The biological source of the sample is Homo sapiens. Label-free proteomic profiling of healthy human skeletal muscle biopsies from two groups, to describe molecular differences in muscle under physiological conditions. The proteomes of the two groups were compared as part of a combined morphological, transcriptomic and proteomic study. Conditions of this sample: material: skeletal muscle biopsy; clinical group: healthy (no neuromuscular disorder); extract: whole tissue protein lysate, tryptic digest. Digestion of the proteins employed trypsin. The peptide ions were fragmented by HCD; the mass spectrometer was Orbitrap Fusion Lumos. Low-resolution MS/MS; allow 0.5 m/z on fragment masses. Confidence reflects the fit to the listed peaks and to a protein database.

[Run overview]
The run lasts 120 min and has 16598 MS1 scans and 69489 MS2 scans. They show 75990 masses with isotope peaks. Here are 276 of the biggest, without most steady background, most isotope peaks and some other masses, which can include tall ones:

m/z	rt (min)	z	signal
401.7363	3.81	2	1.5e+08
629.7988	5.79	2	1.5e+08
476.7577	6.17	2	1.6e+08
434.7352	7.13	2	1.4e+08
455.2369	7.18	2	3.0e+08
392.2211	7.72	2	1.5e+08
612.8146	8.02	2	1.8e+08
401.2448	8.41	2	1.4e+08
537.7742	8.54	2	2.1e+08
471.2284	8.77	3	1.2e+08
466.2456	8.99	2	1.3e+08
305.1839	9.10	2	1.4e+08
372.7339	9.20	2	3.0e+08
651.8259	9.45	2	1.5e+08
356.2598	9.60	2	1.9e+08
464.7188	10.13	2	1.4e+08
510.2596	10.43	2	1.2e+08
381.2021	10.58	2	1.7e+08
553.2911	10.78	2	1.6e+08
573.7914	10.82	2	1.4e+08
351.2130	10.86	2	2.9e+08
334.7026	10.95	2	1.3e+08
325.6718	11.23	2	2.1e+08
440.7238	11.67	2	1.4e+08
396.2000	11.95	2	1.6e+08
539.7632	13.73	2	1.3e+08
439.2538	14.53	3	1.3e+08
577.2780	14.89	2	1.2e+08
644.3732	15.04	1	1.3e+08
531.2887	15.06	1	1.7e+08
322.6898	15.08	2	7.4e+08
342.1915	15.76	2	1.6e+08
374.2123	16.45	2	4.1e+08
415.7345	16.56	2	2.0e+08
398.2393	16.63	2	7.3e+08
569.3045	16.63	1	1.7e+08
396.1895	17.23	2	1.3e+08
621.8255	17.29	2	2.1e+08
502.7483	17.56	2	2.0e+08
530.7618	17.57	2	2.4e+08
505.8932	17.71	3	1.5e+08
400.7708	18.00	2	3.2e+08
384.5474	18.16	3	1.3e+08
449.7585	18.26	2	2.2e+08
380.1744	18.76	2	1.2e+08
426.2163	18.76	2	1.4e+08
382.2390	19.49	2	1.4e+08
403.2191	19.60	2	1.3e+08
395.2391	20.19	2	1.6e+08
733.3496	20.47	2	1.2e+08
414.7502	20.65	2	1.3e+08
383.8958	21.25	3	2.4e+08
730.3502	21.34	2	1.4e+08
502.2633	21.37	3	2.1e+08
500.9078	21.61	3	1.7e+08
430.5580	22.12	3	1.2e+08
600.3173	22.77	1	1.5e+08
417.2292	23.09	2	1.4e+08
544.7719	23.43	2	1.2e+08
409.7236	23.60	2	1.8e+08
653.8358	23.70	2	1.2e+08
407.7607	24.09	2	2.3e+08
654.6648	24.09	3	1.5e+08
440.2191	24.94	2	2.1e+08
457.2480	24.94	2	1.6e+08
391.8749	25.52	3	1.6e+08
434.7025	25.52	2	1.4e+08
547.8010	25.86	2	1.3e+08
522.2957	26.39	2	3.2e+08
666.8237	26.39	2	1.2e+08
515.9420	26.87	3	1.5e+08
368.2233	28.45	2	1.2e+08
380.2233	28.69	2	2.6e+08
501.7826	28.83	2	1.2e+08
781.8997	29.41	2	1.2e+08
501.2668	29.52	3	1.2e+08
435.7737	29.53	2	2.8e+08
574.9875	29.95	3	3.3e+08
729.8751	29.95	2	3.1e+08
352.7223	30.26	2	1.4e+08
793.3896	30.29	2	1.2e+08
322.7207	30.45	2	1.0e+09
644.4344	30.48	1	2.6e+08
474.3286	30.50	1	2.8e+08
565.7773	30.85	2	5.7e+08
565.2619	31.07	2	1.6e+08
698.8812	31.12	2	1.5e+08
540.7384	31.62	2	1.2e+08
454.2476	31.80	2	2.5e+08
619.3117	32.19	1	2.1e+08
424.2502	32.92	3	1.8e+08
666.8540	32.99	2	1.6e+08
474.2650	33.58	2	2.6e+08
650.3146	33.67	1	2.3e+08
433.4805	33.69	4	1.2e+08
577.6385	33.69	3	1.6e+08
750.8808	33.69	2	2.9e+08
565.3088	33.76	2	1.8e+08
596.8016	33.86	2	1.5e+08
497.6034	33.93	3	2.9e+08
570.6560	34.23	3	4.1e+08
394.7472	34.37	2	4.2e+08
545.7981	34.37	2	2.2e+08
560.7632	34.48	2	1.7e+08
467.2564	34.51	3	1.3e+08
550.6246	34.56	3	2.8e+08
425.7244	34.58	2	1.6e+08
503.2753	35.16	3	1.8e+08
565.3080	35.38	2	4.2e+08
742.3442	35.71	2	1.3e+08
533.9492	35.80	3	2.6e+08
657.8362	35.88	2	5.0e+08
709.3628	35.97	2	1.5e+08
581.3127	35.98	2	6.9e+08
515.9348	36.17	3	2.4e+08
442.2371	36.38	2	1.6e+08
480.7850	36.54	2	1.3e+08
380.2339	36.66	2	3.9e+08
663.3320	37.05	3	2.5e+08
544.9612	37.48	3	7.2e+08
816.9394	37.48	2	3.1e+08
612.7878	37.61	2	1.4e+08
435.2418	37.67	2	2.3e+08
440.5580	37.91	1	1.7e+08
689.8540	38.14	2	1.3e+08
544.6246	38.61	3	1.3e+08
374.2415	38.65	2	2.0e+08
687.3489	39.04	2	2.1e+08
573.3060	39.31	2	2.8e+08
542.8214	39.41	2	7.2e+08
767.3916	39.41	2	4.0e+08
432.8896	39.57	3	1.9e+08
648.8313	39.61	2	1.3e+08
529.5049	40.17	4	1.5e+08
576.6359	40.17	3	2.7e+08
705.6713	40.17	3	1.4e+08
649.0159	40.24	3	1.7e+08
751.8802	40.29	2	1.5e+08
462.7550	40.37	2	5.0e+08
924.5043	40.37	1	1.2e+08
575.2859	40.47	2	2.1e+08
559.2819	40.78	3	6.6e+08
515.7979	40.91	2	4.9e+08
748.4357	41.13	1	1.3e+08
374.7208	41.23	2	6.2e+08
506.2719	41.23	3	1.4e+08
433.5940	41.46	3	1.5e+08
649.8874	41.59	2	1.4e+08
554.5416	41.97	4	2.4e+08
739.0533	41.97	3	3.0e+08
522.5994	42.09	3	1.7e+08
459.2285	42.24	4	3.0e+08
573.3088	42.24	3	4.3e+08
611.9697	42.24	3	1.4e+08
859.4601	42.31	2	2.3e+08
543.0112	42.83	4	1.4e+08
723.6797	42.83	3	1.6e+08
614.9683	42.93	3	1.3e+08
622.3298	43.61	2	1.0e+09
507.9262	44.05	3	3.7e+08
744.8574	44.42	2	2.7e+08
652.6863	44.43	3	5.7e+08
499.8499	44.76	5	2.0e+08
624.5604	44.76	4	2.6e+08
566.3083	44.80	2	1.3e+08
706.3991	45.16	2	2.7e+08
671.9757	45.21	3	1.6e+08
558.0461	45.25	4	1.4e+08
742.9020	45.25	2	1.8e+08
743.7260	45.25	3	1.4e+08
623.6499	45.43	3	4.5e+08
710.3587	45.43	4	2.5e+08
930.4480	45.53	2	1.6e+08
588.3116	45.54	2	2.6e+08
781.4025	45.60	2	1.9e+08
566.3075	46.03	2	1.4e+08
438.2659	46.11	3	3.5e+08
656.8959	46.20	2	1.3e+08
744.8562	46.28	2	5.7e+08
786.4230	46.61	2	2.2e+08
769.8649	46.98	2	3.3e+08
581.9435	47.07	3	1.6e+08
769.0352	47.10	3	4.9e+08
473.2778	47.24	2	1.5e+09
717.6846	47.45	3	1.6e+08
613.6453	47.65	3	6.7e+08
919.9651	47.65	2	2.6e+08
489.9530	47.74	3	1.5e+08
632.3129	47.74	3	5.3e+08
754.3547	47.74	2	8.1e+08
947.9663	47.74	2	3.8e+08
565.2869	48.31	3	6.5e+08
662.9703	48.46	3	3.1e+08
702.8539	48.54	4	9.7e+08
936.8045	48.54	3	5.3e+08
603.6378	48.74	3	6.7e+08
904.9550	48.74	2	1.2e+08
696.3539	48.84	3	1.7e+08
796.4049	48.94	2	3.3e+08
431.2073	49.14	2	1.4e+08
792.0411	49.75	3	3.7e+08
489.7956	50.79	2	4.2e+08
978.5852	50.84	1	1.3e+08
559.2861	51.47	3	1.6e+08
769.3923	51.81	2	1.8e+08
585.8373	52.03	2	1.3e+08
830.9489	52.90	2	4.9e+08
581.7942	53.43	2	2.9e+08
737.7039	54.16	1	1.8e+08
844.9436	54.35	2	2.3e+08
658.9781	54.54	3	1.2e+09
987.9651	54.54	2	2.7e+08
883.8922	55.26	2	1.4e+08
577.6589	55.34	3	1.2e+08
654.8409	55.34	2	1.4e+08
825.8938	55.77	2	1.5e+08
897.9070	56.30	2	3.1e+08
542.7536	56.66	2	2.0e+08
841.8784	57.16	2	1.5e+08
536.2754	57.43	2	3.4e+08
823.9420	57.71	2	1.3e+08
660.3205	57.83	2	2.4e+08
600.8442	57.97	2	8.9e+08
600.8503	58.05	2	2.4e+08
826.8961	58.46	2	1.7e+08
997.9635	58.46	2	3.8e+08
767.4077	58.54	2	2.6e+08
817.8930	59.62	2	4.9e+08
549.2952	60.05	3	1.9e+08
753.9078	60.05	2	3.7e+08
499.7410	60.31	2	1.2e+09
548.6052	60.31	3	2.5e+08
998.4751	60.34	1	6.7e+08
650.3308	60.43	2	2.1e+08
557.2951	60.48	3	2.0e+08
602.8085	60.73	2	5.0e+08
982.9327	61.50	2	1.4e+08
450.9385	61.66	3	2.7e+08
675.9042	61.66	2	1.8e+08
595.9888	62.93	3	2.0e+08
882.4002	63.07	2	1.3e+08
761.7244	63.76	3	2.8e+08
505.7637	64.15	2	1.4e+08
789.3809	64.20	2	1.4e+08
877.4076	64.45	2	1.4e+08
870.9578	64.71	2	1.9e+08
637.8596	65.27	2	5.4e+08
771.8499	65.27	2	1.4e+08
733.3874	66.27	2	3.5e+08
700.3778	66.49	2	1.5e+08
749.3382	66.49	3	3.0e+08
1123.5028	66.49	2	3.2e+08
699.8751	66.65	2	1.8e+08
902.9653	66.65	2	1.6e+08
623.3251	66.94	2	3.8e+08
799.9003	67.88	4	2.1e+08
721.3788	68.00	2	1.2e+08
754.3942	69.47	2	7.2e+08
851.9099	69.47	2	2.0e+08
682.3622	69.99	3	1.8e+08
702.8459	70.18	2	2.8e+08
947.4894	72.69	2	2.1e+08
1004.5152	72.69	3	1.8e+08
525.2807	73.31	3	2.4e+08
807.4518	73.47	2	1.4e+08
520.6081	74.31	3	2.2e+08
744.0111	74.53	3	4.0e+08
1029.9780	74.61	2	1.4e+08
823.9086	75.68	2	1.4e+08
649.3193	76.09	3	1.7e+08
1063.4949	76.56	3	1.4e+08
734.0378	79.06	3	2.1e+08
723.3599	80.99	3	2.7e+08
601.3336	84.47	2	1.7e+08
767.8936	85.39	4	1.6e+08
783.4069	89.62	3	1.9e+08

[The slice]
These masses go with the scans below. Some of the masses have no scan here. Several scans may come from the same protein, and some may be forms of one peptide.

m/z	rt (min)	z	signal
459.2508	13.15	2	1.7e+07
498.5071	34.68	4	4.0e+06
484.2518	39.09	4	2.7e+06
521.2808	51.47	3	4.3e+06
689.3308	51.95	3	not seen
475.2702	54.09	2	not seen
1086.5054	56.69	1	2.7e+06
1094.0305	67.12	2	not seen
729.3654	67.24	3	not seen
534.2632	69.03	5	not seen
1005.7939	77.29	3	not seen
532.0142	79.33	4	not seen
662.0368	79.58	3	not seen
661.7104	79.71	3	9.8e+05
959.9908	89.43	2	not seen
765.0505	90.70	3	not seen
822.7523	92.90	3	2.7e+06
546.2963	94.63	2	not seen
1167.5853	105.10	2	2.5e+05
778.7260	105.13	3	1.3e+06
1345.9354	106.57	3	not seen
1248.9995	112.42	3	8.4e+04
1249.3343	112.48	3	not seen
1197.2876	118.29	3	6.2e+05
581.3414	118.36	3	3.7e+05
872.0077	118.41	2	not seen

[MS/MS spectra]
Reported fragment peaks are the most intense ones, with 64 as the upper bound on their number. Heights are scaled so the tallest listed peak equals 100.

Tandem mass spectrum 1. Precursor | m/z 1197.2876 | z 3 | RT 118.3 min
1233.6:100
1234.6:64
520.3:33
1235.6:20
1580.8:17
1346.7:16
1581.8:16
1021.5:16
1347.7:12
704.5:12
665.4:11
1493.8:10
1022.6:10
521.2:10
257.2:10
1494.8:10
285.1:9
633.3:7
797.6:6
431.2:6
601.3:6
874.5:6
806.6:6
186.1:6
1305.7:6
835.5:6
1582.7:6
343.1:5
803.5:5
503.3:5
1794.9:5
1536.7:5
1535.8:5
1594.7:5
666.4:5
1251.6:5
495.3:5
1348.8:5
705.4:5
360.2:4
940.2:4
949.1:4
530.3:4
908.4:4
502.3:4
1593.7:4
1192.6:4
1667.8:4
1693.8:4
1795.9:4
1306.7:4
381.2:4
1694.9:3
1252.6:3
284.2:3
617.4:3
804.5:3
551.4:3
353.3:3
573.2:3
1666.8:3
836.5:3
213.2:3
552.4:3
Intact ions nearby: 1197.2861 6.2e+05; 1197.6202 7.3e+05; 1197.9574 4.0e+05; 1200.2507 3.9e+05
Ranked matches:
* GGAVPIGIGIGNADITEMQ(+0.98)TISFIPDFAVAIPTFR (65%)
* GGAVPIGIGIGN(+0.98)ADITEMQTISFIPDFAVAIPTFR (15%)
Localization is not certain.
Source protein: Collagen alpha-3(VI) chain (COL6A3, P12111), if the peptide is right
Peak annotations (top candidate): y(4)+ = 520.3 | y(5)+ = 633.3 | y(6)+ = 704.5 | y(7)+ = 803.5 | y(9)+ = 1021.5 | y(11)+ = 1233.6 | y(11)++ = 617.4 | y(12)+ = 1346.7 | y(13)+ = 1493.8 | y(14)+ = 1580.8 | y(16)+ = 1794.9 | b(3)+ = 186.1 | b(4)+ = 285.1 | b(6)+ = 495.3 | b(8)+ = 665.4 | b(10)+ = 835.5 | b(14)+ = 1192.6 | b(15)+ = 1305.7 | b(17)+ = 1535.8 | b(18)+ = 1666.8 | b(20)++ = 949.1 | y(4)-H2O+ = 502.3 | y(4)-NH3+ = 503.3 | a(4)+ = 257.2 | y(4)+ iso1 = 521.2 | b(8)+ iso1 = 666.4 | y(6)+ iso1 = 705.4 | y(7)+ iso1 = 804.5 | b(10)+ iso1 = 836.5 | y(9)+ iso1 = 1022.6 | y(11)+ iso1 = 1234.6 | b(15)+ iso1 = 1306.7 | y(12)+ iso1 = 1347.7 | y(13)+ iso1 = 1494.8 | b(17)+ iso1 = 1536.7 | y(14)+ iso1 = 1581.8 | b(18)+ iso1 = 1667.8

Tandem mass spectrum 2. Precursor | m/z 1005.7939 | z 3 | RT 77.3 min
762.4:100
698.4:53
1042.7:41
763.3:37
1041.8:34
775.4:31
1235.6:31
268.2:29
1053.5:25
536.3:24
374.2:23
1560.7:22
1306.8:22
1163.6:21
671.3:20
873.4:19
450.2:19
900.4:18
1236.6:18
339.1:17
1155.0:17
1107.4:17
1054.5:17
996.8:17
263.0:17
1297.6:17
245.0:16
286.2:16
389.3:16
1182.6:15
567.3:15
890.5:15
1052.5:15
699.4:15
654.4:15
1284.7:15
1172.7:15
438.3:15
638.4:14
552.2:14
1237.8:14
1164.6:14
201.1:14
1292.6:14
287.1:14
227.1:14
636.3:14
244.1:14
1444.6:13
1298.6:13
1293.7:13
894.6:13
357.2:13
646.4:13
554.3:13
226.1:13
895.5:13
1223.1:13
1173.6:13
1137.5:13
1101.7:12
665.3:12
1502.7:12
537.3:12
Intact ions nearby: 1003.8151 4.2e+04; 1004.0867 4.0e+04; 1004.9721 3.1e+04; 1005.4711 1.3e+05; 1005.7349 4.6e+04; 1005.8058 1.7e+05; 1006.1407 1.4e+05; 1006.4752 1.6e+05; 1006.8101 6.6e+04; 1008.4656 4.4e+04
Ranked matches:
* VSVVANTPSGPVEAFDFDEYQPEM(+15.99)LEK as its M+1 isotope (35%)
* VSVVAN(+0.98)TPSGPVEAFDFDEYQPEM(+15.99)LEK (15%)
Source protein: Collagen alpha-3(VI) chain (COL6A3, P12111), if the peptide is right
Peak annotations (top candidate): y(3)+ = 389.3 | y(4)+ = 536.3 | y(5)+ = 665.3 | y(6)+ = 762.4 | y(7)+ = 890.5 | y(8)+ = 1053.5 | y(9)+ = 1182.6 | y(10)+ = 1297.6 | y(11)+ = 1444.6 | y(20)++ = 1172.7 | y(21)++ = 1223.1 | b(3)+ = 286.2 | b(7)+ = 671.3 | y(7)-NH3+ = 873.4 | y(20)-H2O++ = 1163.6 | b(3)-H2O+ = 268.2 | b(5)-H2O+ = 438.3 | b(6)-H2O+ = 552.2 | b(7)-NH3+ = 654.4 | a(4)+ = 357.2 | y(6)+ iso1 = 763.3 | y(8)+ iso1 = 1054.5 | y(10)+ iso1 = 1298.6

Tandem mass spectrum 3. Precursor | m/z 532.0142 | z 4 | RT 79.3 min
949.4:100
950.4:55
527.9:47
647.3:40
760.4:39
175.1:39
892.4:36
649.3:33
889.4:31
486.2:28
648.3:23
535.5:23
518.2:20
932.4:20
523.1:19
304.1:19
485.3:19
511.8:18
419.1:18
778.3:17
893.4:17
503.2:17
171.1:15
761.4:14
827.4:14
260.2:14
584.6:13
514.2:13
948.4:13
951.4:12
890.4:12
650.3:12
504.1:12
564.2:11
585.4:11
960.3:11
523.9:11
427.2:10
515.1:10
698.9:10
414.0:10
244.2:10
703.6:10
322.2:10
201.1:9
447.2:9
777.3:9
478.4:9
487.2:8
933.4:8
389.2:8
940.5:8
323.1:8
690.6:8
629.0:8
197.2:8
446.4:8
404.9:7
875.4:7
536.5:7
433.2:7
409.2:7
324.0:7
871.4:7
Ranked matches:
* QPDLFKDIVNM(+15.99)LMHHDR (65%)
* QPDLFKDIVNMLM(+15.99)HHDR (30%)
Localization is not certain.
Source protein: Glycogen phosphorylase, muscle form (PYGM, P11217)
Peak annotations (top candidate): y(1)+ = 175.1 | y(3)+ = 427.2 | y(4)+ = 564.2 | y(6)++ = 404.9 | y(7)++ = 478.4 | y(8)++ = 535.5 | y(11)++ = 698.9 | y(3)-H2O+ = 409.2 | b(8)-NH3+ = 940.5 | b(7)-NH3+ or y(13)-H2O++ = 827.4 | precursor-H2O++++ = 527.9

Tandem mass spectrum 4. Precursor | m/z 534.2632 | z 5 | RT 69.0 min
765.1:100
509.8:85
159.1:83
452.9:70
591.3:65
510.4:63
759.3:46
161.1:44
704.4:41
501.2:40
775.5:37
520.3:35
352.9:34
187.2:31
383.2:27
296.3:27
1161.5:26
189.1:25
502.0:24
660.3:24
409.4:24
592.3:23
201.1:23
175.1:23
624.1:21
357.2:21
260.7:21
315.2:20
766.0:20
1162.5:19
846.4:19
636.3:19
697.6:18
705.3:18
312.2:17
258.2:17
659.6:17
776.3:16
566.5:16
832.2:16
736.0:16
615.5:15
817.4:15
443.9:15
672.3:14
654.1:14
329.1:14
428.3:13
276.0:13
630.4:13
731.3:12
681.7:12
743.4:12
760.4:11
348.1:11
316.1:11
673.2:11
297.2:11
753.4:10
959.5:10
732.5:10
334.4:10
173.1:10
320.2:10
Ranked matches:
* GMSVSDLADKLSTDDLN(+0.98)SLIAHAHR (70%)
* GMSVSDLADKLSTDDLNSLIAHAHR as its M+1 isotope (5%)
The 1 Da shift has two readings: isotope or deamidation.
Source protein: MICOS complex subunit MIC60 (IMMT, Q16891), if the peptide is right
Peak annotations (top candidate): y(1)+ = 175.1 | y(2)+ = 312.2 | y(3)+ = 383.2 | y(4)+ = 520.3 | y(4)++ = 260.7 | y(5)+ = 591.3 | y(5)++ = 296.3 | y(6)+ = 704.4 | y(6)++ = 352.9 | y(7)+ = 817.4 | y(7)++ = 409.4 | y(8)++ = 452.9 | y(9)++ = 510.4 | y(12)++ = 681.7 | y(18)+++ = 660.3 | y(21)+++ = 765.1 | b(2)+ = 189.1 | b(3)+ = 276.0 | b(3)-H2O+ = 258.2 | b(4)-H2O+ = 357.2 | b(7)-H2O+ = 672.3 | b(8)-H2O+ = 743.4 | a(2)+ = 161.1 | b(15)-H2O++ or y(21)-H2O+++ = 759.3 | y(5)+ iso1 = 592.3 | y(6)+ iso1 = 705.3

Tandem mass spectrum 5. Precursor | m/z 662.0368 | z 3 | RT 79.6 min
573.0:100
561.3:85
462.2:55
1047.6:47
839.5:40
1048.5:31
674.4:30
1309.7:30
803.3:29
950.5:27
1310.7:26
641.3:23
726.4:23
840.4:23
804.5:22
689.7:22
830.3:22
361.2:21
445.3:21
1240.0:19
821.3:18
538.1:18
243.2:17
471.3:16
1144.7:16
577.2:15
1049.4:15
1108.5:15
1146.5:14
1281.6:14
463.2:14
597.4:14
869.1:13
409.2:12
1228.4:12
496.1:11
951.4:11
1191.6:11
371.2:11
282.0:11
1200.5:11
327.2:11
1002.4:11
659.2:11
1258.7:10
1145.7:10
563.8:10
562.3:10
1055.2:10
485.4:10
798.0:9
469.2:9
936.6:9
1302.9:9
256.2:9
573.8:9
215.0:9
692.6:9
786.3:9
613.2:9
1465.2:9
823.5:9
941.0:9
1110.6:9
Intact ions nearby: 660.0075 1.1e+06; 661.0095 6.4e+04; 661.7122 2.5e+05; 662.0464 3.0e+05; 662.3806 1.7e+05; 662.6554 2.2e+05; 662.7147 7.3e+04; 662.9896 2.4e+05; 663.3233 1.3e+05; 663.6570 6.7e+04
Ranked matches:
* LKELIELPPFEIVTGER as its M+1 isotope (75%)
Source protein: C->U-editing enzyme APOBEC-2 (APOBEC2, Q9Y235), if the peptide is right
Peak annotations: y(3)+ = 361.2 | y(4)+ = 462.2 | y(5)+ = 561.3 | y(6)+ = 674.4 | y(7)+ = 803.3 | y(8)+ = 950.5 | y(9)+ = 1047.6 | y(10)+ = 1144.7 | y(10)++ = 573.0 | b(3)+ = 371.2 | b(5)+ = 597.4 | b(6)+ = 726.4 | b(7)+ = 839.5 | b(8)+ = 936.6 | b(11)+ = 1309.7 | y(10)-H2O++ = 563.8 | y(4)+ iso1 = 463.2 | y(5)+ iso1 = 562.3 | b(7)+ iso1 = 840.4 | y(8)+ iso1 = 951.4 | y(9)+ iso1 = 1048.5 | y(10)+ iso1 = 1145.7 | b(11)+ iso1 = 1310.7

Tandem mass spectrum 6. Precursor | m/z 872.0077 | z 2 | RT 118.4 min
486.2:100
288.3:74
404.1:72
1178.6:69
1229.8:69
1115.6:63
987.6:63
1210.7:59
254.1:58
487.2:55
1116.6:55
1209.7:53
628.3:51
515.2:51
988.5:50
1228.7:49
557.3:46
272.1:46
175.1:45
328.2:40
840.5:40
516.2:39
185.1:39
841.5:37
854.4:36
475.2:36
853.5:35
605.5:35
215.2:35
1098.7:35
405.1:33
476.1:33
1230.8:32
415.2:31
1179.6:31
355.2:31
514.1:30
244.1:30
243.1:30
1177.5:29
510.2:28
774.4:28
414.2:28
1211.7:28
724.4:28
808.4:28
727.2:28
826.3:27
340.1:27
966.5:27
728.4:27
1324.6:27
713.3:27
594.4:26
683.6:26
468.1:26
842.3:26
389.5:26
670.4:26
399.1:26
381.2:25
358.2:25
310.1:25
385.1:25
Ranked matches:
* IEDGVLQ(+0.98)FLVLLVAGR (60%)
* IEDGVLQFLVLLVAGR as its M+1 isotope (30%)
The 1 Da shift has two readings: isotope or deamidation.
Source protein: Collagen alpha-3(VI) chain (COL6A3, P12111)
Peak annotations (top candidate): y(1)+ = 175.1 | y(5)+ = 515.2 | y(6)+ = 628.3 | y(7)+ = 727.2 | y(8)+ = 840.5 | y(9)+ = 987.6 | y(10)+ = 1116.6 | y(11)+ = 1229.8 | b(2)+ = 243.1 | b(3)+ = 358.2 | b(4)+ = 415.2 | b(5)+ = 514.1 | b(10)+ = 1115.6 | b(11)+ = 1228.7 | y(4)-NH3+ = 385.1 | b(3)-H2O+ = 340.1 | b(12)-NH3+ = 1324.6 | a(2)+ = 215.2 | y(9)+ iso1 = 988.5 | y(11)+ iso1 = 1230.8

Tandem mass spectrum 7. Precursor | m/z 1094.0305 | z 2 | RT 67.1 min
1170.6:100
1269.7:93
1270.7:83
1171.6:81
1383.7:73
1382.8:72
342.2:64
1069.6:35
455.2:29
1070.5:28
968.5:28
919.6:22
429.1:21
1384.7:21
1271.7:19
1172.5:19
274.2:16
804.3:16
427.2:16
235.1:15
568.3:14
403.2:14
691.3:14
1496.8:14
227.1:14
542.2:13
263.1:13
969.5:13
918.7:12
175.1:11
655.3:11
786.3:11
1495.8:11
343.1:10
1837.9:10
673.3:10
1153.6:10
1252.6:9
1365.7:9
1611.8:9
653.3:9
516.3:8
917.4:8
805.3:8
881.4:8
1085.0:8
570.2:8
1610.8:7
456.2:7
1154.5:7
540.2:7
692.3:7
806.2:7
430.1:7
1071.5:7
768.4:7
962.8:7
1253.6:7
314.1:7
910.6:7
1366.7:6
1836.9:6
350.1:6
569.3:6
Ranked matches:
* DFSPEDIIVTTSNN(+0.98)HIEVR (85%)
* DFSPEDIIVTTSN(+0.98)NHIEVR (5%)
Localization is not certain.
Source protein: Heat shock protein beta-7 (HSPB7, Q9UBY9)
Peak annotations (top candidate): y(1)+ = 175.1 | y(2)+ = 274.2 | y(3)+ = 403.2 | y(4)+ = 516.3 | y(5)+ = 653.3 | y(6)+ = 768.4 | y(9)+ = 1070.5 | y(10)+ = 1171.6 | y(11)+ = 1270.7 | y(12)+ = 1383.7 | y(13)+ = 1496.8 | y(14)+ = 1611.8 | y(16)+ = 1837.9 | y(16)++ = 919.6 | b(2)+ = 263.1 | b(3)+ = 350.1 | b(6)+ = 691.3 | b(7)+ = 804.3 | b(8)+ = 917.4 | y(10)-H2O+ = 1153.6 | y(11)-H2O+ = 1252.6 | y(12)-H2O+ = 1365.7 | y(16)-H2O++ = 910.6 | b(4)-H2O+ = 429.1 | b(6)-H2O+ = 673.3 | b(7)-H2O+ = 786.3 | a(2)+ = 235.1 | precursor-H2O++ = 1085.0 | b(4)-H2O+ iso1 = 430.1 | b(7)+ iso1 = 805.3 | y(9)+ iso1 = 1071.5 | y(10)+ iso1 = 1172.5 | y(11)+ iso1 = 1271.7 | y(12)+ iso1 = 1384.7

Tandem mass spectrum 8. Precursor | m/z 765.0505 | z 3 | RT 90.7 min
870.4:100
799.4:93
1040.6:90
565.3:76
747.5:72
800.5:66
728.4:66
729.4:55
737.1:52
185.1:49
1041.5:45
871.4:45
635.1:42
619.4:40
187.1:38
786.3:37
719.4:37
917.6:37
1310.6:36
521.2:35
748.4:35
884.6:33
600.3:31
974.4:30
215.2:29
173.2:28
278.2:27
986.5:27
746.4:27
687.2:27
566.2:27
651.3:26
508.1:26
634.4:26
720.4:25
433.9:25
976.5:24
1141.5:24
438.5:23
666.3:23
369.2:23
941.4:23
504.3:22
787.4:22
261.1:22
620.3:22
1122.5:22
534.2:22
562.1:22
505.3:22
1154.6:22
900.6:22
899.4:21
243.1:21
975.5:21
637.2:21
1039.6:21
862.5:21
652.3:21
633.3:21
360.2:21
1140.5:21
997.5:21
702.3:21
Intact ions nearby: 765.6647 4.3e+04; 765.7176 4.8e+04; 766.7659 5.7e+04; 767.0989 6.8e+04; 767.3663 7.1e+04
Ranked matches:
* LAACFLDSM(+15.99)ATLGLAAYGYGIR (99%)
Source protein: Glycogen phosphorylase, muscle form (PYGM, P11217) (or a close relative)
Peak annotations: y(3)++ = 173.2 | y(5)+ = 565.3 | y(6)+ = 728.4 | y(7)+ = 799.4 | y(8)+ = 870.4 | y(10)+ = 1040.6 | y(14)++ = 737.1 | b(2)+ = 185.1 | b(10)+ = 1039.6 | b(11)+ = 1140.5 | b(13)+ = 1310.6 | b(18)-H2O++ = 884.6 | y(5)+ iso1 = 566.2 | y(8)+ iso1 = 871.4 | y(10)+ iso1 = 1041.5

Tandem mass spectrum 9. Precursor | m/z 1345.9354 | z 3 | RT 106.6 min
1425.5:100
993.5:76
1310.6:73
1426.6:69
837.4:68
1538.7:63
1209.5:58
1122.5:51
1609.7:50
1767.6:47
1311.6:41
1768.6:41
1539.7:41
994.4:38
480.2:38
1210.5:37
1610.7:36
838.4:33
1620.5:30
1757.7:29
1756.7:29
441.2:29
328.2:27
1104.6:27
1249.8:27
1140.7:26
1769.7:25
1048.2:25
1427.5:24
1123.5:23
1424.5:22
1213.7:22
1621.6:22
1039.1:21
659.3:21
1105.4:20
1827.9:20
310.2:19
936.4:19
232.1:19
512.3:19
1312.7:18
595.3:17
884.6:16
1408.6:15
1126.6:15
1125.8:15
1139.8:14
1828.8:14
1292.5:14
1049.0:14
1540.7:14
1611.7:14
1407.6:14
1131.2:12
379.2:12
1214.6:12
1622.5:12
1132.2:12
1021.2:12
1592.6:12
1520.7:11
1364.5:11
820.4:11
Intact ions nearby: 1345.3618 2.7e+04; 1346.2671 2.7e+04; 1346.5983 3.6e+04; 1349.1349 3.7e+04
Ranked matches:
* KC(+57.02)PC(+57.02)C(+57.02)YGPLEC(+57.02)PVFPTELAFALDTSEGVNQDTFGR (99%)
Source protein: Collagen alpha-3(VI) chain (COL6A3, P12111)
Peak annotations: y(2)+ = 232.1 | y(3)+ = 379.2 | y(4)+ = 480.2 | y(5)+ = 595.3 | y(7)+ = 837.4 | y(8)+ = 936.4 | y(9)+ = 993.5 | y(10)+ = 1122.5 | y(11)+ = 1209.5 | y(12)+ = 1310.6 | y(14)+ = 1538.7 | y(15)+ = 1609.7 | y(16)+ = 1756.7 | y(17)+ = 1827.9 | b(8)++ = 512.3 | b(19)++ = 1140.7 | b(21)++ = 1249.8 | y(7)-NH3+ = 820.4 | y(12)-H2O+ = 1292.5 | y(13)-H2O+ = 1407.6 | y(13)-NH3+ = 1408.6 | y(14)-H2O+ = 1520.7 | b(11)+ or y(13)+ = 1425.5 | y(7)+ iso1 = 838.4 | y(9)+ iso1 = 994.4 | y(10)+ iso1 = 1123.5 | y(11)+ iso1 = 1210.5 | y(12)+ iso1 = 1311.6 | y(14)+ iso1 = 1539.7 | y(15)+ iso1 = 1610.7 | y(16)+ iso1 = 1757.7 | y(17)+ iso1 = 1828.8

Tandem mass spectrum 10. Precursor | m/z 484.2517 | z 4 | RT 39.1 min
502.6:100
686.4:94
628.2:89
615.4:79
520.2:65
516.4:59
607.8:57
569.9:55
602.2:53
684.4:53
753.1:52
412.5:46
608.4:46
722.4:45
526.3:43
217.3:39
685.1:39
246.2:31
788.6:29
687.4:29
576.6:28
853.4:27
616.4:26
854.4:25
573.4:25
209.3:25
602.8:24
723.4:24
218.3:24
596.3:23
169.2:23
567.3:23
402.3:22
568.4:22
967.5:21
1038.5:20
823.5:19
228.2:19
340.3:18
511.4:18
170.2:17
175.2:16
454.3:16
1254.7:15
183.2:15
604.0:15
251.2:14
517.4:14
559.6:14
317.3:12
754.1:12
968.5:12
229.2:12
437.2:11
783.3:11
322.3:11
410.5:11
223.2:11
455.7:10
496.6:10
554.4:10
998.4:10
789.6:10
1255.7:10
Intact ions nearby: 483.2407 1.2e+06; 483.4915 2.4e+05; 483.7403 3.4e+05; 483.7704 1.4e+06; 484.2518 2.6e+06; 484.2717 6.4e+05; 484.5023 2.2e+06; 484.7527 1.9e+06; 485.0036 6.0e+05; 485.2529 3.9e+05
Ranked matches:
* INMAHLCIAGSHAVNGVAR (99%)
Source protein: Glycogen phosphorylase, muscle form (PYGM, P11217)
Peak annotations: y(1)+ = 175.2 | y(2)+ = 246.2 | y(4)+ = 402.3 | y(5)+ = 516.4 | y(6)+ = 615.4 | y(7)+ = 686.4 | y(8)+ = 823.5 | y(8)++ = 412.5 | y(9)++ = 455.7 | y(11)+ = 1038.5 | y(11)++ = 520.2 | y(12)++ = 576.6 | y(13)+ = 1254.7 | y(13)++ = 628.2 | y(14)++ = 684.4 | y(15)++ = 753.1 | y(15)+++ = 502.6 | y(16)++ = 788.6 | y(16)+++ = 526.3 | y(17)+++ = 569.9 | y(18)+++ = 607.8 | b(5)+ = 567.3 | b(7)+ = 783.3 | b(2)+ or y(2)-H2O+ = 228.2 | y(10)+ or b(9)+ = 967.5 | y(5)+ iso1 = 517.4 | y(6)+ iso1 = 616.4 | y(7)+ iso1 = 687.4 | y(13)+ iso1 = 1255.7

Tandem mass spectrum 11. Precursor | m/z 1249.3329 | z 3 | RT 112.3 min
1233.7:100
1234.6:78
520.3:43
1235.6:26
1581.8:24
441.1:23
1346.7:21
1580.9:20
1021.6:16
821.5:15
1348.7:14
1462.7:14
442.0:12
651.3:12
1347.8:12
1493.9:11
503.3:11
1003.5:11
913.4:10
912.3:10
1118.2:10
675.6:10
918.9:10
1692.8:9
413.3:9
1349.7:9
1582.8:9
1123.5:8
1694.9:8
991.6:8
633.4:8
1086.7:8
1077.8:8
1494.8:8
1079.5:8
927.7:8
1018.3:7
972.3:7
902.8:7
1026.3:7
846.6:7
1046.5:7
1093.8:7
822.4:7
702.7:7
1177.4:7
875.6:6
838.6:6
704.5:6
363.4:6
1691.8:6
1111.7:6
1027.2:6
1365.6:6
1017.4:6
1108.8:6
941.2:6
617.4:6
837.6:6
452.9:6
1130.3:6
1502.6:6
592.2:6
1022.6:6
Ranked matches:
* RGGAVPIGIGIGNADITEMQTISFIPDFAVAIPTFR as its M+1 isotope (85%)
Source protein: Collagen alpha-3(VI) chain (COL6A3, P12111)
Peak annotations: y(4)+ = 520.3 | y(5)+ = 633.4 | y(6)+ = 704.5 | y(9)+ = 1021.6 | y(12)+ = 1346.7 | y(13)+ = 1493.9 | y(14)+ = 1580.9 | b(5)+ = 441.1 | b(7)+ = 651.3 | b(9)+ = 821.5 | b(11)+ = 991.6 | b(15)+ = 1348.7 | b(18)+ = 1691.8 | b(18)++ = 846.6 | b(19)++ = 912.3 | y(4)-NH3+ = 503.3 | b(18)-H2O++ = 837.6 | a(5)+ = 413.3 | y(11)+ or b(14)+ = 1233.7 | y(27)++ or b(29)-H2O++ = 1462.7 | b(9)+ iso1 = 822.4 | y(9)+ iso1 = 1022.6 | y(12)+ iso1 = 1347.8 | b(15)+ iso1 = 1349.7 | y(13)+ iso1 = 1494.8

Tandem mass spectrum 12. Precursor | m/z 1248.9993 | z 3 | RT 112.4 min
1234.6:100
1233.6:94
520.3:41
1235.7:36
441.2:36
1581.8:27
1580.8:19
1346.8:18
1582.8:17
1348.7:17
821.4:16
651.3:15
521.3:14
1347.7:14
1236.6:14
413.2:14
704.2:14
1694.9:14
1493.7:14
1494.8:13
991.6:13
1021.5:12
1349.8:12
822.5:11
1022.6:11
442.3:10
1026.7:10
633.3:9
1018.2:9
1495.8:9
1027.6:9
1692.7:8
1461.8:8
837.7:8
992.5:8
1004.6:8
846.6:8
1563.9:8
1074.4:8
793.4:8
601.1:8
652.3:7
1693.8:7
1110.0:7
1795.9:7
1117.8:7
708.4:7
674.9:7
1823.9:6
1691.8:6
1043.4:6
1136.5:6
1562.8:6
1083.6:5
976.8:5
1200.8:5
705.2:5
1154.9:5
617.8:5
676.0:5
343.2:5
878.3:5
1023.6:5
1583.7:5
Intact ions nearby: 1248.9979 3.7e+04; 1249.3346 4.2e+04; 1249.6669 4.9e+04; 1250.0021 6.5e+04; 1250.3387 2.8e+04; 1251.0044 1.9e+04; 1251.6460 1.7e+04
Ranked matches:
* RGGAVPIGIGIGNADITEMQTISFIPDFAVAIPTFR (99%)
Source protein: Collagen alpha-3(VI) chain (COL6A3, P12111)
Peak annotations: y(4)+ = 520.3 | y(5)+ = 633.3 | y(9)+ = 1021.5 | y(10)+ = 1136.5 | y(12)+ = 1346.8 | y(13)+ = 1493.7 | y(14)+ = 1580.8 | b(5)+ = 441.2 | b(7)+ = 651.3 | b(8)+ = 708.4 | b(9)+ = 821.4 | b(10)+ = 878.3 | b(11)+ = 991.6 | b(15)+ = 1348.7 | b(15)++ = 674.9 | b(16)+ = 1461.8 | b(18)+ = 1691.8 | b(18)++ = 846.6 | b(21)++ = 1026.7 | y(9)-NH3+ = 1004.6 | a(5)+ = 413.2 | a(9)+ = 793.4 | y(11)+ or b(14)+ = 1233.6 | b(5)+ iso1 = 442.3 | y(4)+ iso1 = 521.3 | b(7)+ iso1 = 652.3 | b(11)+ iso1 = 992.5 | y(12)+ iso1 = 1347.7 | b(15)+ iso1 = 1349.8 | y(13)+ iso1 = 1494.8

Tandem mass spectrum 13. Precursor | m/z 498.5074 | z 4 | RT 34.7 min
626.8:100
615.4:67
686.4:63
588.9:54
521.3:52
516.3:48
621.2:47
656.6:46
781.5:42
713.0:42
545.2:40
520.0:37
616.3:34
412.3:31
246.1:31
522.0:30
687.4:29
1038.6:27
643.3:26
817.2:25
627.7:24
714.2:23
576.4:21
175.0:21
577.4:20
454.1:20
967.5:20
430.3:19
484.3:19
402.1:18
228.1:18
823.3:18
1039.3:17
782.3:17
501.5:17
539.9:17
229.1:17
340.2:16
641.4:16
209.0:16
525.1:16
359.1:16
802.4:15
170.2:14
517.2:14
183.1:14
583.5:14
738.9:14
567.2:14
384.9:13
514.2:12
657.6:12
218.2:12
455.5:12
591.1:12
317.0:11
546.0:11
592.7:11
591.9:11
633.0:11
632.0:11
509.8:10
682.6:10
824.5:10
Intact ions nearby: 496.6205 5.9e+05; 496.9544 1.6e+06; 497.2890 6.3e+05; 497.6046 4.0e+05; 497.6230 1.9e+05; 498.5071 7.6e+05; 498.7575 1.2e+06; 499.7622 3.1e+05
Relative to scan 10, this peptide measures about 57.02 Da heavier. Shared peaks include that scan's y(2)+, y(4)+, y(5)+, y(6)+, y(7)+, y(8)++, y(11)+ and y(11)++. Shifted by that mass, divided by the ion's charge: scan 10's y(9)++ to 484.3 (y(10)++ here), y(13)++ to 656.6, y(14)++ to 713.0, y(15)++ to 781.5, y(15)+++ to 521.3.
Ranked matches:
* INMAHLC(+57.02)IAGSHAVNGVAR (99%)
Source protein: Glycogen phosphorylase, muscle form (PYGM, P11217)
Peak annotations: y(1)+ = 175.0 | y(2)+ = 246.1 | y(4)+ = 402.1 | y(5)+ = 516.3 | y(6)+ = 615.4 | y(7)+ = 686.4 | y(8)++ = 412.3 | y(10)+ = 967.5 | y(10)++ = 484.3 | y(11)+ = 1038.6 | y(11)++ = 520.0 | y(13)++ = 656.6 | y(14)++ = 713.0 | y(15)++ = 781.5 | y(15)+++ = 521.3 | y(16)++ = 817.2 | y(16)+++ = 545.2 | y(17)+++ = 588.9 | y(18)+++ = 626.8 | b(2)+ = 228.1 | b(3)+ = 359.1 | b(4)+ = 430.3 | b(5)+ = 567.2 | b(14)++ = 738.9 | b(7)-NH3+ or y(8)+ = 823.3 | y(5)+ iso1 = 517.2 | y(6)+ iso1 = 616.3 | y(7)+ iso1 = 687.4

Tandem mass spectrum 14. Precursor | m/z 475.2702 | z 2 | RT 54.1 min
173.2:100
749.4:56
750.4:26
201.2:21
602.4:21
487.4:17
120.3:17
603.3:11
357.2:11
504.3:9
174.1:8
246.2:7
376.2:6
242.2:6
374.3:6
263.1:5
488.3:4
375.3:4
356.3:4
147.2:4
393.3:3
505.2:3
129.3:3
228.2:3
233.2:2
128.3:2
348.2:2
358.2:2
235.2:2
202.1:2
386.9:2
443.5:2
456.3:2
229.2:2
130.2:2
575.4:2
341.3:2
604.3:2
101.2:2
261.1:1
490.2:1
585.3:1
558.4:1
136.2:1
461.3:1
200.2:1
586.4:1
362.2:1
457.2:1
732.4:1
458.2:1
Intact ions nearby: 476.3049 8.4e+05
Ranked matches:
* SLFDIQVK (99%)
Source protein: Glycogen phosphorylase, muscle form (PYGM, P11217)
Peak annotations: y(1)+ = 147.2 | y(2)+ = 246.2 | y(3)+ = 374.3 | y(4)+ = 487.4 | y(5)+ = 602.4 | y(6)+ = 749.4 | b(2)+ = 201.2 | b(3)+ = 348.2 | y(2)-H2O+ = 228.2 | y(3)-H2O+ = 356.3 | y(3)-NH3+ = 357.2 | a(2)+ = 173.2 | imm F = 120.3 | y(3)-NH3+ iso1 = 358.2 | y(4)+ iso1 = 488.3 | y(6)+ iso1 = 750.4

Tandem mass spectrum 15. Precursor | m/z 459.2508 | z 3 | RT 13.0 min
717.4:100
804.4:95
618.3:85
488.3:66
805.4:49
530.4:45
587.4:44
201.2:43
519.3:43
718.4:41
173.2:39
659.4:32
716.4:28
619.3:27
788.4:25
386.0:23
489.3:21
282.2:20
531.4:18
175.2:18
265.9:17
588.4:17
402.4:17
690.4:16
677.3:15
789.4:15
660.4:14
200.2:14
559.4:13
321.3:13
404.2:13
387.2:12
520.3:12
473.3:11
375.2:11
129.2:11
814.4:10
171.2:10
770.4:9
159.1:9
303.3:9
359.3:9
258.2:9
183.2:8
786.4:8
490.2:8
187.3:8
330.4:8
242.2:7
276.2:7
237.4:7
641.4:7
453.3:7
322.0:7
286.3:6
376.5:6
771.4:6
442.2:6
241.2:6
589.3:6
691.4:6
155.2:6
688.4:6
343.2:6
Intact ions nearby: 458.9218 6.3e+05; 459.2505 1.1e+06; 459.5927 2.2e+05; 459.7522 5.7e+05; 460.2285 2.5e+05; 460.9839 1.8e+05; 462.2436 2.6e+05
Ranked matches:
* RMSLVEEGAVKR as its M+1 isotope (30%)
* R(+0.98)MSLVEEGAVKR (5%)
The 1 Da shift has two readings: isotope or deamidation.
Source protein: Glycogen phosphorylase, muscle form (PYGM, P11217), if the peptide is right
Peak annotations (top candidate): y(1)+ = 175.2 | y(2)+ = 303.3 | y(3)+ = 402.4 | y(4)+ = 473.3 | y(4)++ = 237.4 | y(5)+ = 530.4 | y(5)++ = 265.9 | y(6)+ = 659.4 | y(6)++ = 330.4 | y(7)+ = 788.4 | b(3)+ = 375.2 | b(4)+ = 488.3 | b(5)+ = 587.4 | b(6)+ = 716.4 | y(2)-NH3+ = 286.3 | y(6)-H2O+ = 641.4 | a(1)+ = 129.2 | a(5)+ = 559.4 | b(4)+ iso1 = 489.3 | y(5)+ iso1 = 531.4 | b(5)+ iso1 = 588.4 | y(6)+ iso1 = 660.4 | y(7)+ iso1 = 789.4

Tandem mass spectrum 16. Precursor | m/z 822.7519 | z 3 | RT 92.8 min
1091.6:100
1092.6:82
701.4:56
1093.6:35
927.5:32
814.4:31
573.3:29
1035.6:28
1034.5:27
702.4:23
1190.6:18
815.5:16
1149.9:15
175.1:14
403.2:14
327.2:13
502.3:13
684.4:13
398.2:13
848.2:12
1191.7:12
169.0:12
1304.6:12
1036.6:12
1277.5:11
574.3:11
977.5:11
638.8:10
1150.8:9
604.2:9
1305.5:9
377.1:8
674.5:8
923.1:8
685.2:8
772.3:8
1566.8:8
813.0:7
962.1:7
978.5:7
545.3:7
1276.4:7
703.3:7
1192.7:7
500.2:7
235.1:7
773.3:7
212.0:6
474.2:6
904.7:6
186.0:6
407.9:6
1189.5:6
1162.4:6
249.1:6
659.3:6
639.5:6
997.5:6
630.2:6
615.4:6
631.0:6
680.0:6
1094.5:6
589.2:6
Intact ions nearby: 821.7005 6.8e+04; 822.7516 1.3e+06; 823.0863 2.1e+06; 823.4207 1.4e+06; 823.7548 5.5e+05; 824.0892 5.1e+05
Ranked matches:
* APNDFNLKDFNVGGYIQAVLDR (99%)
Source protein: Glycogen phosphorylase, muscle form (PYGM, P11217)
Peak annotations: y(1)+ = 175.1 | y(3)+ = 403.2 | y(4)+ = 502.3 | y(5)+ = 573.3 | y(6)+ = 701.4 | y(7)+ = 814.4 | y(7)++ = 407.9 | y(8)+ = 977.5 | y(9)+ = 1034.5 | y(10)+ = 1091.6 | y(11)+ = 1190.6 | y(12)+ = 1304.6 | y(14)+ = 1566.8 | y(15)++ = 848.2 | y(16)++ = 904.7 | y(20)++ = 1149.9 | b(2)+ = 169.0 | b(4)+ = 398.2 | b(5)+ = 545.3 | b(6)+ = 659.3 | b(7)+ = 772.3 | b(10)+ = 1162.4 | b(11)++ = 638.8 | b(9)-H2O+ = 997.5 | y(6)-NH3+ or y(18)-H2O+++ = 684.4 | y(5)+ iso1 = 574.3 | y(6)+ iso1 = 702.4 | y(7)+ iso1 = 815.5 | y(8)+ iso1 = 978.5 | y(11)+ iso1 = 1191.7 | y(12)+ iso1 = 1305.5

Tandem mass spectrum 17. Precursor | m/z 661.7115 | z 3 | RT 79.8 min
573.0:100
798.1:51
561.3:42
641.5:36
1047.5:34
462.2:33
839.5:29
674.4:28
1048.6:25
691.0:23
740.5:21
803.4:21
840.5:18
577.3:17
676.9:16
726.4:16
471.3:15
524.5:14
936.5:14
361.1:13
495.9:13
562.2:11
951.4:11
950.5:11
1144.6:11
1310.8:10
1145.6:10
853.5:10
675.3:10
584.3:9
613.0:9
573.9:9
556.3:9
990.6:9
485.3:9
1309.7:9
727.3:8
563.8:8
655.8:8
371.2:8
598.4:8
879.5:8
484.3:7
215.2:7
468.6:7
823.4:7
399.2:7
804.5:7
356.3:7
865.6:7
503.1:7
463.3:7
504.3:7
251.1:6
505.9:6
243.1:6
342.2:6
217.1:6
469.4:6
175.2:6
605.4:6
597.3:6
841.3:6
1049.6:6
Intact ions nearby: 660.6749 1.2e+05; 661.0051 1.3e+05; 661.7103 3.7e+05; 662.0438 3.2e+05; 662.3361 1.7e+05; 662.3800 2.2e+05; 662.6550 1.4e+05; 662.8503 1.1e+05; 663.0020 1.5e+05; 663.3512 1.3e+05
Ranked matches:
* LKELIELPPFEIVTGER (99%)
Source protein: C->U-editing enzyme APOBEC-2 (APOBEC2, Q9Y235)
Peak annotations: y(1)+ = 175.2 | y(3)+ = 361.1 | y(4)+ = 462.2 | y(5)+ = 561.3 | y(6)+ = 674.4 | y(7)+ = 803.4 | y(8)+ = 950.5 | y(9)+ = 1047.5 | y(9)++ = 524.5 | y(10)+ = 1144.6 | y(10)++ = 573.0 | b(3)+ = 371.2 | b(4)+ = 484.3 | b(5)+ = 597.3 | b(6)+ = 726.4 | b(7)+ = 839.5 | b(8)+ = 936.5 | b(11)+ = 1309.7 | y(10)-H2O++ = 563.8 | y(14)-H2O++ = 798.1 | y(4)+ iso1 = 463.3 | y(5)+ iso1 = 562.2 | y(6)+ iso1 = 675.3 | b(6)+ iso1 = 727.3 | y(7)+ iso1 = 804.5 | y(9)+ iso1 = 1048.6

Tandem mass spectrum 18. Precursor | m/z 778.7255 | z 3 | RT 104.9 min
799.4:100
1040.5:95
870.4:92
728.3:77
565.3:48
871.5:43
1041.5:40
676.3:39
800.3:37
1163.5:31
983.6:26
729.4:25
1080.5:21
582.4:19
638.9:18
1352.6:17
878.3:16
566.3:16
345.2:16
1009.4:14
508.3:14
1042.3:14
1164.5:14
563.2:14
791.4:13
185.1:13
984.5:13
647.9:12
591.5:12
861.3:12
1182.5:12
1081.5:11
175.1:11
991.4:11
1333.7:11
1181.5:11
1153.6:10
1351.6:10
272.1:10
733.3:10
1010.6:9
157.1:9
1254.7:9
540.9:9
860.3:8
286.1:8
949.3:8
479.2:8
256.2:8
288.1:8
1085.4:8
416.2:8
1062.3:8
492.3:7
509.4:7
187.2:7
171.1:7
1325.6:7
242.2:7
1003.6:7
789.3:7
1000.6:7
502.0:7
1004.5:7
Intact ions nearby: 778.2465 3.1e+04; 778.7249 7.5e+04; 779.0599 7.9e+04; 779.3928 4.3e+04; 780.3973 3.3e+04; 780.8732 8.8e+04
Against scan 8, the neutral mass is about 41.02 Da heavier. Recurring here: scan 8's b(2)+, y(5)+, y(6)+, y(7)+, y(8)+ and y(10)+. Moved by the same mass: that scan's b(10)+ to 1080.5, b(11)+ to 1181.5, b(13)+ to 1351.6.
Ranked matches:
* LAAC(+57.02)FLDSMATLGLAAYGYGIR (99%)
Source protein: Glycogen phosphorylase, muscle form (PYGM, P11217) (or a close relative)
Peak annotations: y(1)+ = 175.1 | y(2)+ = 288.1 | y(3)+ = 345.2 | y(4)+ = 508.3 | y(5)+ = 565.3 | y(6)+ = 728.3 | y(7)+ = 799.4 | y(8)+ = 870.4 | y(9)+ = 983.6 | y(9)++ = 492.3 | y(10)+ = 1040.5 | y(11)+ = 1153.6 | y(12)+ = 1254.7 | y(13)+ = 1325.6 | b(2)+ = 185.1 | b(3)+ = 256.2 | b(4)+ = 416.2 | b(5)+ = 563.2 | b(7)+ = 791.4 | b(8)+ = 878.3 | b(9)+ = 1009.4 | b(10)+ = 1080.5 | b(10)++ = 540.9 | b(11)+ = 1181.5 | b(11)++ = 591.5 | b(12)++ = 647.9 | b(13)+ = 1351.6 | b(14)++ = 733.3 | b(8)-H2O+ = 860.3 | b(9)-H2O+ = 991.4 | b(10)-H2O+ = 1062.3 | b(11)-H2O+ = 1163.5 | b(11)-H2O++ = 582.4 | b(12)-H2O++ = 638.9 | a(2)+ or y(1)-H2O+ = 157.1 | b(6)+ or b(13)++ = 676.3 | y(5)+ iso1 = 566.3 | y(6)+ iso1 = 729.4 | y(7)+ iso1 = 800.3 | y(8)+ iso1 = 871.5 | y(9)+ iso1 = 984.5 | b(9)+ iso1 = 1010.6 | y(10)+ iso1 = 1041.5 | b(10)+ iso1 = 1081.5 | b(11)-H2O+ iso1 = 1164.5

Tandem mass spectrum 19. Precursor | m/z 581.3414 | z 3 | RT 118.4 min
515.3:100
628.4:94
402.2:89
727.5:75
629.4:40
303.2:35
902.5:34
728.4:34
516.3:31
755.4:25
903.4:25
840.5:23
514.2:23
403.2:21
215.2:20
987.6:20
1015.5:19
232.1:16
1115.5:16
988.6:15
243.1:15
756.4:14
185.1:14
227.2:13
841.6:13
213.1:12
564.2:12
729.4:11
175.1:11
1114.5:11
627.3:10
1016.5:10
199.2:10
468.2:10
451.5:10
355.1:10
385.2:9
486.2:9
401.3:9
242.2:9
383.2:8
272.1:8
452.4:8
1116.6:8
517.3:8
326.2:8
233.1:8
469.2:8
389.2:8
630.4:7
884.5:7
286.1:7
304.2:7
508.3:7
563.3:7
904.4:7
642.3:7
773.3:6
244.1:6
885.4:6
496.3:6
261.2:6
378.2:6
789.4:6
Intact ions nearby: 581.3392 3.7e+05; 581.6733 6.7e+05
Ranked matches:
* IEDGVLQFLVLLVAGR (90%)
Source protein: Collagen alpha-3(VI) chain (COL6A3, P12111)
Peak annotations: y(1)+ = 175.1 | y(2)+ = 232.1 | y(3)+ = 303.2 | y(4)+ = 402.2 | y(5)+ = 515.3 | y(6)+ = 628.4 | y(7)+ = 727.5 | y(8)+ = 840.5 | y(9)+ = 987.6 | y(10)+ = 1115.5 | b(2)+ = 243.1 | b(5)+ = 514.2 | b(6)+ = 627.3 | b(7)+ = 755.4 | b(7)++ = 378.2 | b(8)+ = 902.5 | b(9)+ = 1015.5 | b(9)++ = 508.3 | b(10)+ = 1114.5 | y(3)-NH3+ = 286.1 | y(4)-NH3+ = 385.2 | b(5)-H2O+ = 496.3 | b(8)-H2O+ = 884.5 | a(5)+ = 486.2 | a(2)+ or y(2)-NH3+ = 215.2 | y(4)+ iso1 = 403.2 | y(5)+ iso1 = 516.3 | y(6)+ iso1 = 629.4 | y(7)+ iso1 = 728.4 | b(7)+ iso1 = 756.4 | y(8)+ iso1 = 841.6 | b(8)+ iso1 = 903.4 | y(9)+ iso1 = 988.6 | b(9)+ iso1 = 1016.5 | y(10)+ iso1 = 1116.6

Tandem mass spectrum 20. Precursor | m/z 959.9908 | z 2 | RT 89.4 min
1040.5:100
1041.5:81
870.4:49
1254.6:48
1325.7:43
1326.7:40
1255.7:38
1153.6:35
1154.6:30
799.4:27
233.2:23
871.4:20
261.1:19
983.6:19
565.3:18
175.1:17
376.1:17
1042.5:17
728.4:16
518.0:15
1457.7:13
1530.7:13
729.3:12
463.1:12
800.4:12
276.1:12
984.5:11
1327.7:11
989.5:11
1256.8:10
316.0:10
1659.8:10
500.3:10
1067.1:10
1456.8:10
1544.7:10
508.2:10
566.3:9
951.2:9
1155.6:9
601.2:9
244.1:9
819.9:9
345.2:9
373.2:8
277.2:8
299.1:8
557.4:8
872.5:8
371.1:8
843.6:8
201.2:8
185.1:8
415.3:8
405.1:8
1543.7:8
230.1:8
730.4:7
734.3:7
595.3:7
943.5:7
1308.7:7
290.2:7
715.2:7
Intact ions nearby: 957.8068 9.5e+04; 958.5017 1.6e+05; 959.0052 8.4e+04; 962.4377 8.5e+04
Against scan 18, the neutral mass is about 415.19 Da lighter. Shared peaks include scan 18's y(6)+, y(7)+, y(8)+, y(9)+, y(10)+, y(11)+, y(12)+ and y(13)+. Shifted by that mass: scan 18's b(7)+ to 376.1 (b(3)+ here), b(8)+ to 463.1 (b(4)+ here).
Ranked matches:
* FLDSMATLGLAAYGYGIR (99%)
Source protein: Glycogen phosphorylase, muscle form (PYGM, P11217) (or a close relative)
Peak annotations: y(1)+ = 175.1 | y(3)+ = 345.2 | y(4)+ = 508.2 | y(5)+ = 565.3 | y(6)+ = 728.4 | y(7)+ = 799.4 | y(8)+ = 870.4 | y(9)+ = 983.6 | y(10)+ = 1040.5 | y(11)+ = 1153.6 | y(12)+ = 1254.6 | y(13)+ = 1325.7 | y(14)+ = 1456.8 | y(15)+ = 1543.7 | b(2)+ = 261.1 | b(3)+ = 376.1 | b(4)+ = 463.1 | y(13)-NH3+ = 1308.7 | b(2)-NH3+ = 244.1 | a(2)+ = 233.2 | precursor-H2O++ = 951.2 | y(7)+ iso1 = 800.4 | y(8)+ iso1 = 871.4 | y(9)+ iso1 = 984.5 | y(10)+ iso1 = 1041.5 | y(11)+ iso1 = 1154.6 | y(12)+ iso1 = 1255.7 | y(13)+ iso1 = 1326.7

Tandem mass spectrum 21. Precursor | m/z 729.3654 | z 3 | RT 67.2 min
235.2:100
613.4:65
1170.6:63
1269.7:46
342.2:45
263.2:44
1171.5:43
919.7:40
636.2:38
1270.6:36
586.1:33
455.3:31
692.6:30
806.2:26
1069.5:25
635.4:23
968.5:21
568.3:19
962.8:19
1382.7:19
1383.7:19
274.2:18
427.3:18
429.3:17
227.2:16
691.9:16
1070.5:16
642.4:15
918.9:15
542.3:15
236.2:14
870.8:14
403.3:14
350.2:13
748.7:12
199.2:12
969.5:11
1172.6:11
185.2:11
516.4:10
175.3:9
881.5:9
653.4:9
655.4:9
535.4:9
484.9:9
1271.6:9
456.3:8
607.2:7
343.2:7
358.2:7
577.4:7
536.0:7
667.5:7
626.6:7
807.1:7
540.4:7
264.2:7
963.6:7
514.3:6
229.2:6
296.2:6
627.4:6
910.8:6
Relative to scan 7, this peptide measures about 0.97 Da lighter. Recurring here: that scan's b(2)+, b(3)+, y(1)+, y(2)+, y(3)+, y(4)+ and y(5)+.
Ranked matches:
* DFSPEDIIVTTSNNHIEVR (99%)
Source protein: Heat shock protein beta-7 (HSPB7, Q9UBY9)
Peak annotations: y(1)+ = 175.3 | y(2)+ = 274.2 | y(3)+ = 403.3 | y(4)+ = 516.4 | y(5)+ = 653.4 | y(7)+ = 881.5 | y(8)+ = 968.5 | y(8)++ = 484.9 | y(9)+ = 1069.5 | y(9)++ = 535.4 | y(10)+ = 1170.6 | y(10)++ = 586.1 | y(11)+ = 1269.7 | y(12)+ = 1382.7 | y(12)++ = 691.9 | y(13)++ = 748.7 | y(14)++ = 806.2 | y(15)++ = 870.8 | y(16)++ = 918.9 | y(16)+++ = 613.4 | y(17)++ = 962.8 | y(17)+++ = 642.4 | b(2)+ = 263.2 | b(3)+ = 350.2 | b(4)-H2O+ = 429.3 | a(2)+ = 235.2 | y(11)++ or y(5)-H2O+ = 635.4 | y(8)+ iso1 = 969.5 | y(9)+ iso1 = 1070.5 | y(10)+ iso1 = 1171.5 | y(11)+ iso1 = 1270.6 | y(12)+ iso1 = 1383.7

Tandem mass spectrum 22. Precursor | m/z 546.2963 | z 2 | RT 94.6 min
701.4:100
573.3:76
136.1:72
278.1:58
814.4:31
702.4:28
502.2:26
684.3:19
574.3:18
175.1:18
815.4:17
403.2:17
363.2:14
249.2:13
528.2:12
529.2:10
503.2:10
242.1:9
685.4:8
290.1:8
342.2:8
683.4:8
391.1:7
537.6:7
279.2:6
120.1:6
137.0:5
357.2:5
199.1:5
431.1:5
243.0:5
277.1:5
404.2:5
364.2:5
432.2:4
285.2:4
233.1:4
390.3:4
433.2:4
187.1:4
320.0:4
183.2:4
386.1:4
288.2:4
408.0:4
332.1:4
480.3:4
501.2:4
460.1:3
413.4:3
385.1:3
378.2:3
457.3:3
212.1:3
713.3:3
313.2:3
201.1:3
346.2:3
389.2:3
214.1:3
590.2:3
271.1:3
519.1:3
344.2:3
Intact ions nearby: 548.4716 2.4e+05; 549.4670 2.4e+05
Compared with scan 16, this peptide measures about 1374.66 Da lighter. Shared peaks include scan 16's y(1)+, y(3)+, y(5)+, y(6)+ and y(7)+.
Ranked matches:
* GGYIQAVLDR (99%)
Source protein: Glycogen phosphorylase, muscle form (PYGM, P11217)
Peak annotations: y(1)+ = 175.1 | y(2)+ = 290.1 | y(3)+ = 403.2 | y(5)+ = 573.3 | y(6)+ = 701.4 | y(7)+ = 814.4 | b(3)+ = 278.1 | b(4)+ = 391.1 | b(6)+ = 590.2 | y(3)-H2O+ = 385.1 | y(3)-NH3+ = 386.1 | y(6)-H2O+ = 683.4 | y(6)-NH3+ = 684.3 | b(5)-H2O+ = 501.2 | a(4)+ = 363.2 | y(4)+ or b(5)-NH3+ = 502.2 | imm Y = 136.1 | y(3)+ iso1 = 404.2 | y(5)+ iso1 = 574.3 | y(6)-NH3+ iso1 = 685.4 | y(6)+ iso1 = 702.4 | y(7)+ iso1 = 815.4

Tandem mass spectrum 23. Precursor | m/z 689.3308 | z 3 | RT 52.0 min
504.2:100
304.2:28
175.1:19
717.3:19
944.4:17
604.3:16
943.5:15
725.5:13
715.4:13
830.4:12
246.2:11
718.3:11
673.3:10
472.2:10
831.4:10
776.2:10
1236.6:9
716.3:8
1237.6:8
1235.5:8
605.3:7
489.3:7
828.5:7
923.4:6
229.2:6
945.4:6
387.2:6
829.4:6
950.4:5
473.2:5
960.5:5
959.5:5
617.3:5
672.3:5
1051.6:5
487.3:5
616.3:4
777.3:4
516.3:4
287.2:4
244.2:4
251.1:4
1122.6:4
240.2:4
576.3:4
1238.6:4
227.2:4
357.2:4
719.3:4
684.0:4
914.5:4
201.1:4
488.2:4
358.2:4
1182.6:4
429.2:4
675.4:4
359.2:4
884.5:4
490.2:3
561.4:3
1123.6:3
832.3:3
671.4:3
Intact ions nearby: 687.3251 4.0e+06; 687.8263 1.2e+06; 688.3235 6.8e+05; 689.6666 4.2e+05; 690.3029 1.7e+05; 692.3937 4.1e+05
Ranked matches:
* RAEDGSVIDYELIDQDAR as its M+1 isotope (85%)
Source protein: Annexin A2 (ANXA2, P07355)
Peak annotations: y(1)+ = 175.1 | y(2)+ = 246.2 | y(4)+ = 489.3 | y(5)+ = 604.3 | y(6)+ = 717.3 | y(7)+ = 830.4 | y(8)+ = 959.5 | y(9)+ = 1122.6 | y(12)++ = 725.5 | b(3)+ = 357.2 | b(6)+ = 616.3 | b(7)+ = 715.4 | b(8)+ = 828.5 | b(9)+ = 943.5 | b(11)+ = 1235.5 | y(2)-NH3+ = 229.2 | b(4)+ or b(9)++ = 472.2 | y(5)+ iso1 = 605.3 | y(6)+ iso1 = 718.3 | y(9)+ iso1 = 1123.6

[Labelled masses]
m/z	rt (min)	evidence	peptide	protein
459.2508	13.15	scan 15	RMSLVEEGAVKR as its M+1 isotope (only a guess)	PYGM, if the peptide is right
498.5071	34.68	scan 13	INMAHLC(+57.02)IAGSHAVNGVAR	PYGM
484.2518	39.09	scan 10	INMAHLCIAGSHAVNGVAR	PYGM
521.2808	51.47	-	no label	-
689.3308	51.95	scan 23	RAEDGSVIDYELIDQDAR as its M+1 isotope	ANXA2
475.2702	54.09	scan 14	SLFDIQVK	PYGM
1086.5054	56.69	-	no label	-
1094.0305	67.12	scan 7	DFSPEDIIVTTSNN(+0.98)HIEVR (site uncertain)	HSPB7
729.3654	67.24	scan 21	DFSPEDIIVTTSNNHIEVR	HSPB7
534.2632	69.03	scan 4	GMSVSDLADKLSTDDLN(+0.98)SLIAHAHR (uncertain)	IMMT, if the peptide is right
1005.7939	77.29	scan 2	VSVVANTPSGPVEAFDFDEYQPEM(+15.99)LEK as its M+1 isotope (only a guess)	COL6A3, if the peptide is right
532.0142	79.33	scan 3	QPDLFKDIVNM(+15.99)LMHHDR (site uncertain)	PYGM
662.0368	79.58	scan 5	LKELIELPPFEIVTGER as its M+1 isotope (uncertain)	APOBEC2, if the peptide is right
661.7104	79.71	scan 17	LKELIELPPFEIVTGER	APOBEC2
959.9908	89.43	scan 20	FLDSMATLGLAAYGYGIR	PYGM (or a close relative)
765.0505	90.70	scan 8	LAACFLDSM(+15.99)ATLGLAAYGYGIR	PYGM (or a close relative)
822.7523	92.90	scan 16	APNDFNLKDFNVGGYIQAVLDR	PYGM
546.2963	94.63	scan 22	GGYIQAVLDR	PYGM
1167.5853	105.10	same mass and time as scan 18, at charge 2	LAAC(+57.02)FLDSMATLGLAAYGYGIR	PYGM (or a close relative)
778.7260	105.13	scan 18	LAAC(+57.02)FLDSMATLGLAAYGYGIR	PYGM (or a close relative)
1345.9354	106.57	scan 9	KC(+57.02)PC(+57.02)C(+57.02)YGPLEC(+57.02)PVFPTELAFALDTSEGVNQDTFGR	COL6A3
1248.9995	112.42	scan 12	RGGAVPIGIGIGNADITEMQTISFIPDFAVAIPTFR	COL6A3
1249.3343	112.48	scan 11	RGGAVPIGIGIGNADITEMQTISFIPDFAVAIPTFR as its M+1 isotope	COL6A3
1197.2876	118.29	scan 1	GGAVPIGIGIGNADITEMQ(+0.98)TISFIPDFAVAIPTFR (uncertain)	COL6A3, if the peptide is right
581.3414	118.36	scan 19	IEDGVLQFLVLLVAGR	COL6A3
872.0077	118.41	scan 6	IEDGVLQ(+0.98)FLVLLVAGR (uncertain)	COL6A3

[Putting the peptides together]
- Scans 3, 8, 10, 13, 14, 16, 18, 20 and 22: 7 peptides of Glycogen phosphorylase, muscle form (PYGM, P11217). These scans cover residues 140-161, 249-270, 440-458, 562-569 and 755-771 of its 842 residues. 2 of the peptides could also come from a close relative. Scan 15 may belong here too.
- Scans 6, 9, 11, 12 and 19: 3 peptides of Collagen alpha-3(VI) chain (COL6A3, P12111). These scans cover residues 936-951, 1157-1192 and 2386-2420 of its 3177 residues. Scans 1 and 2 may belong here too.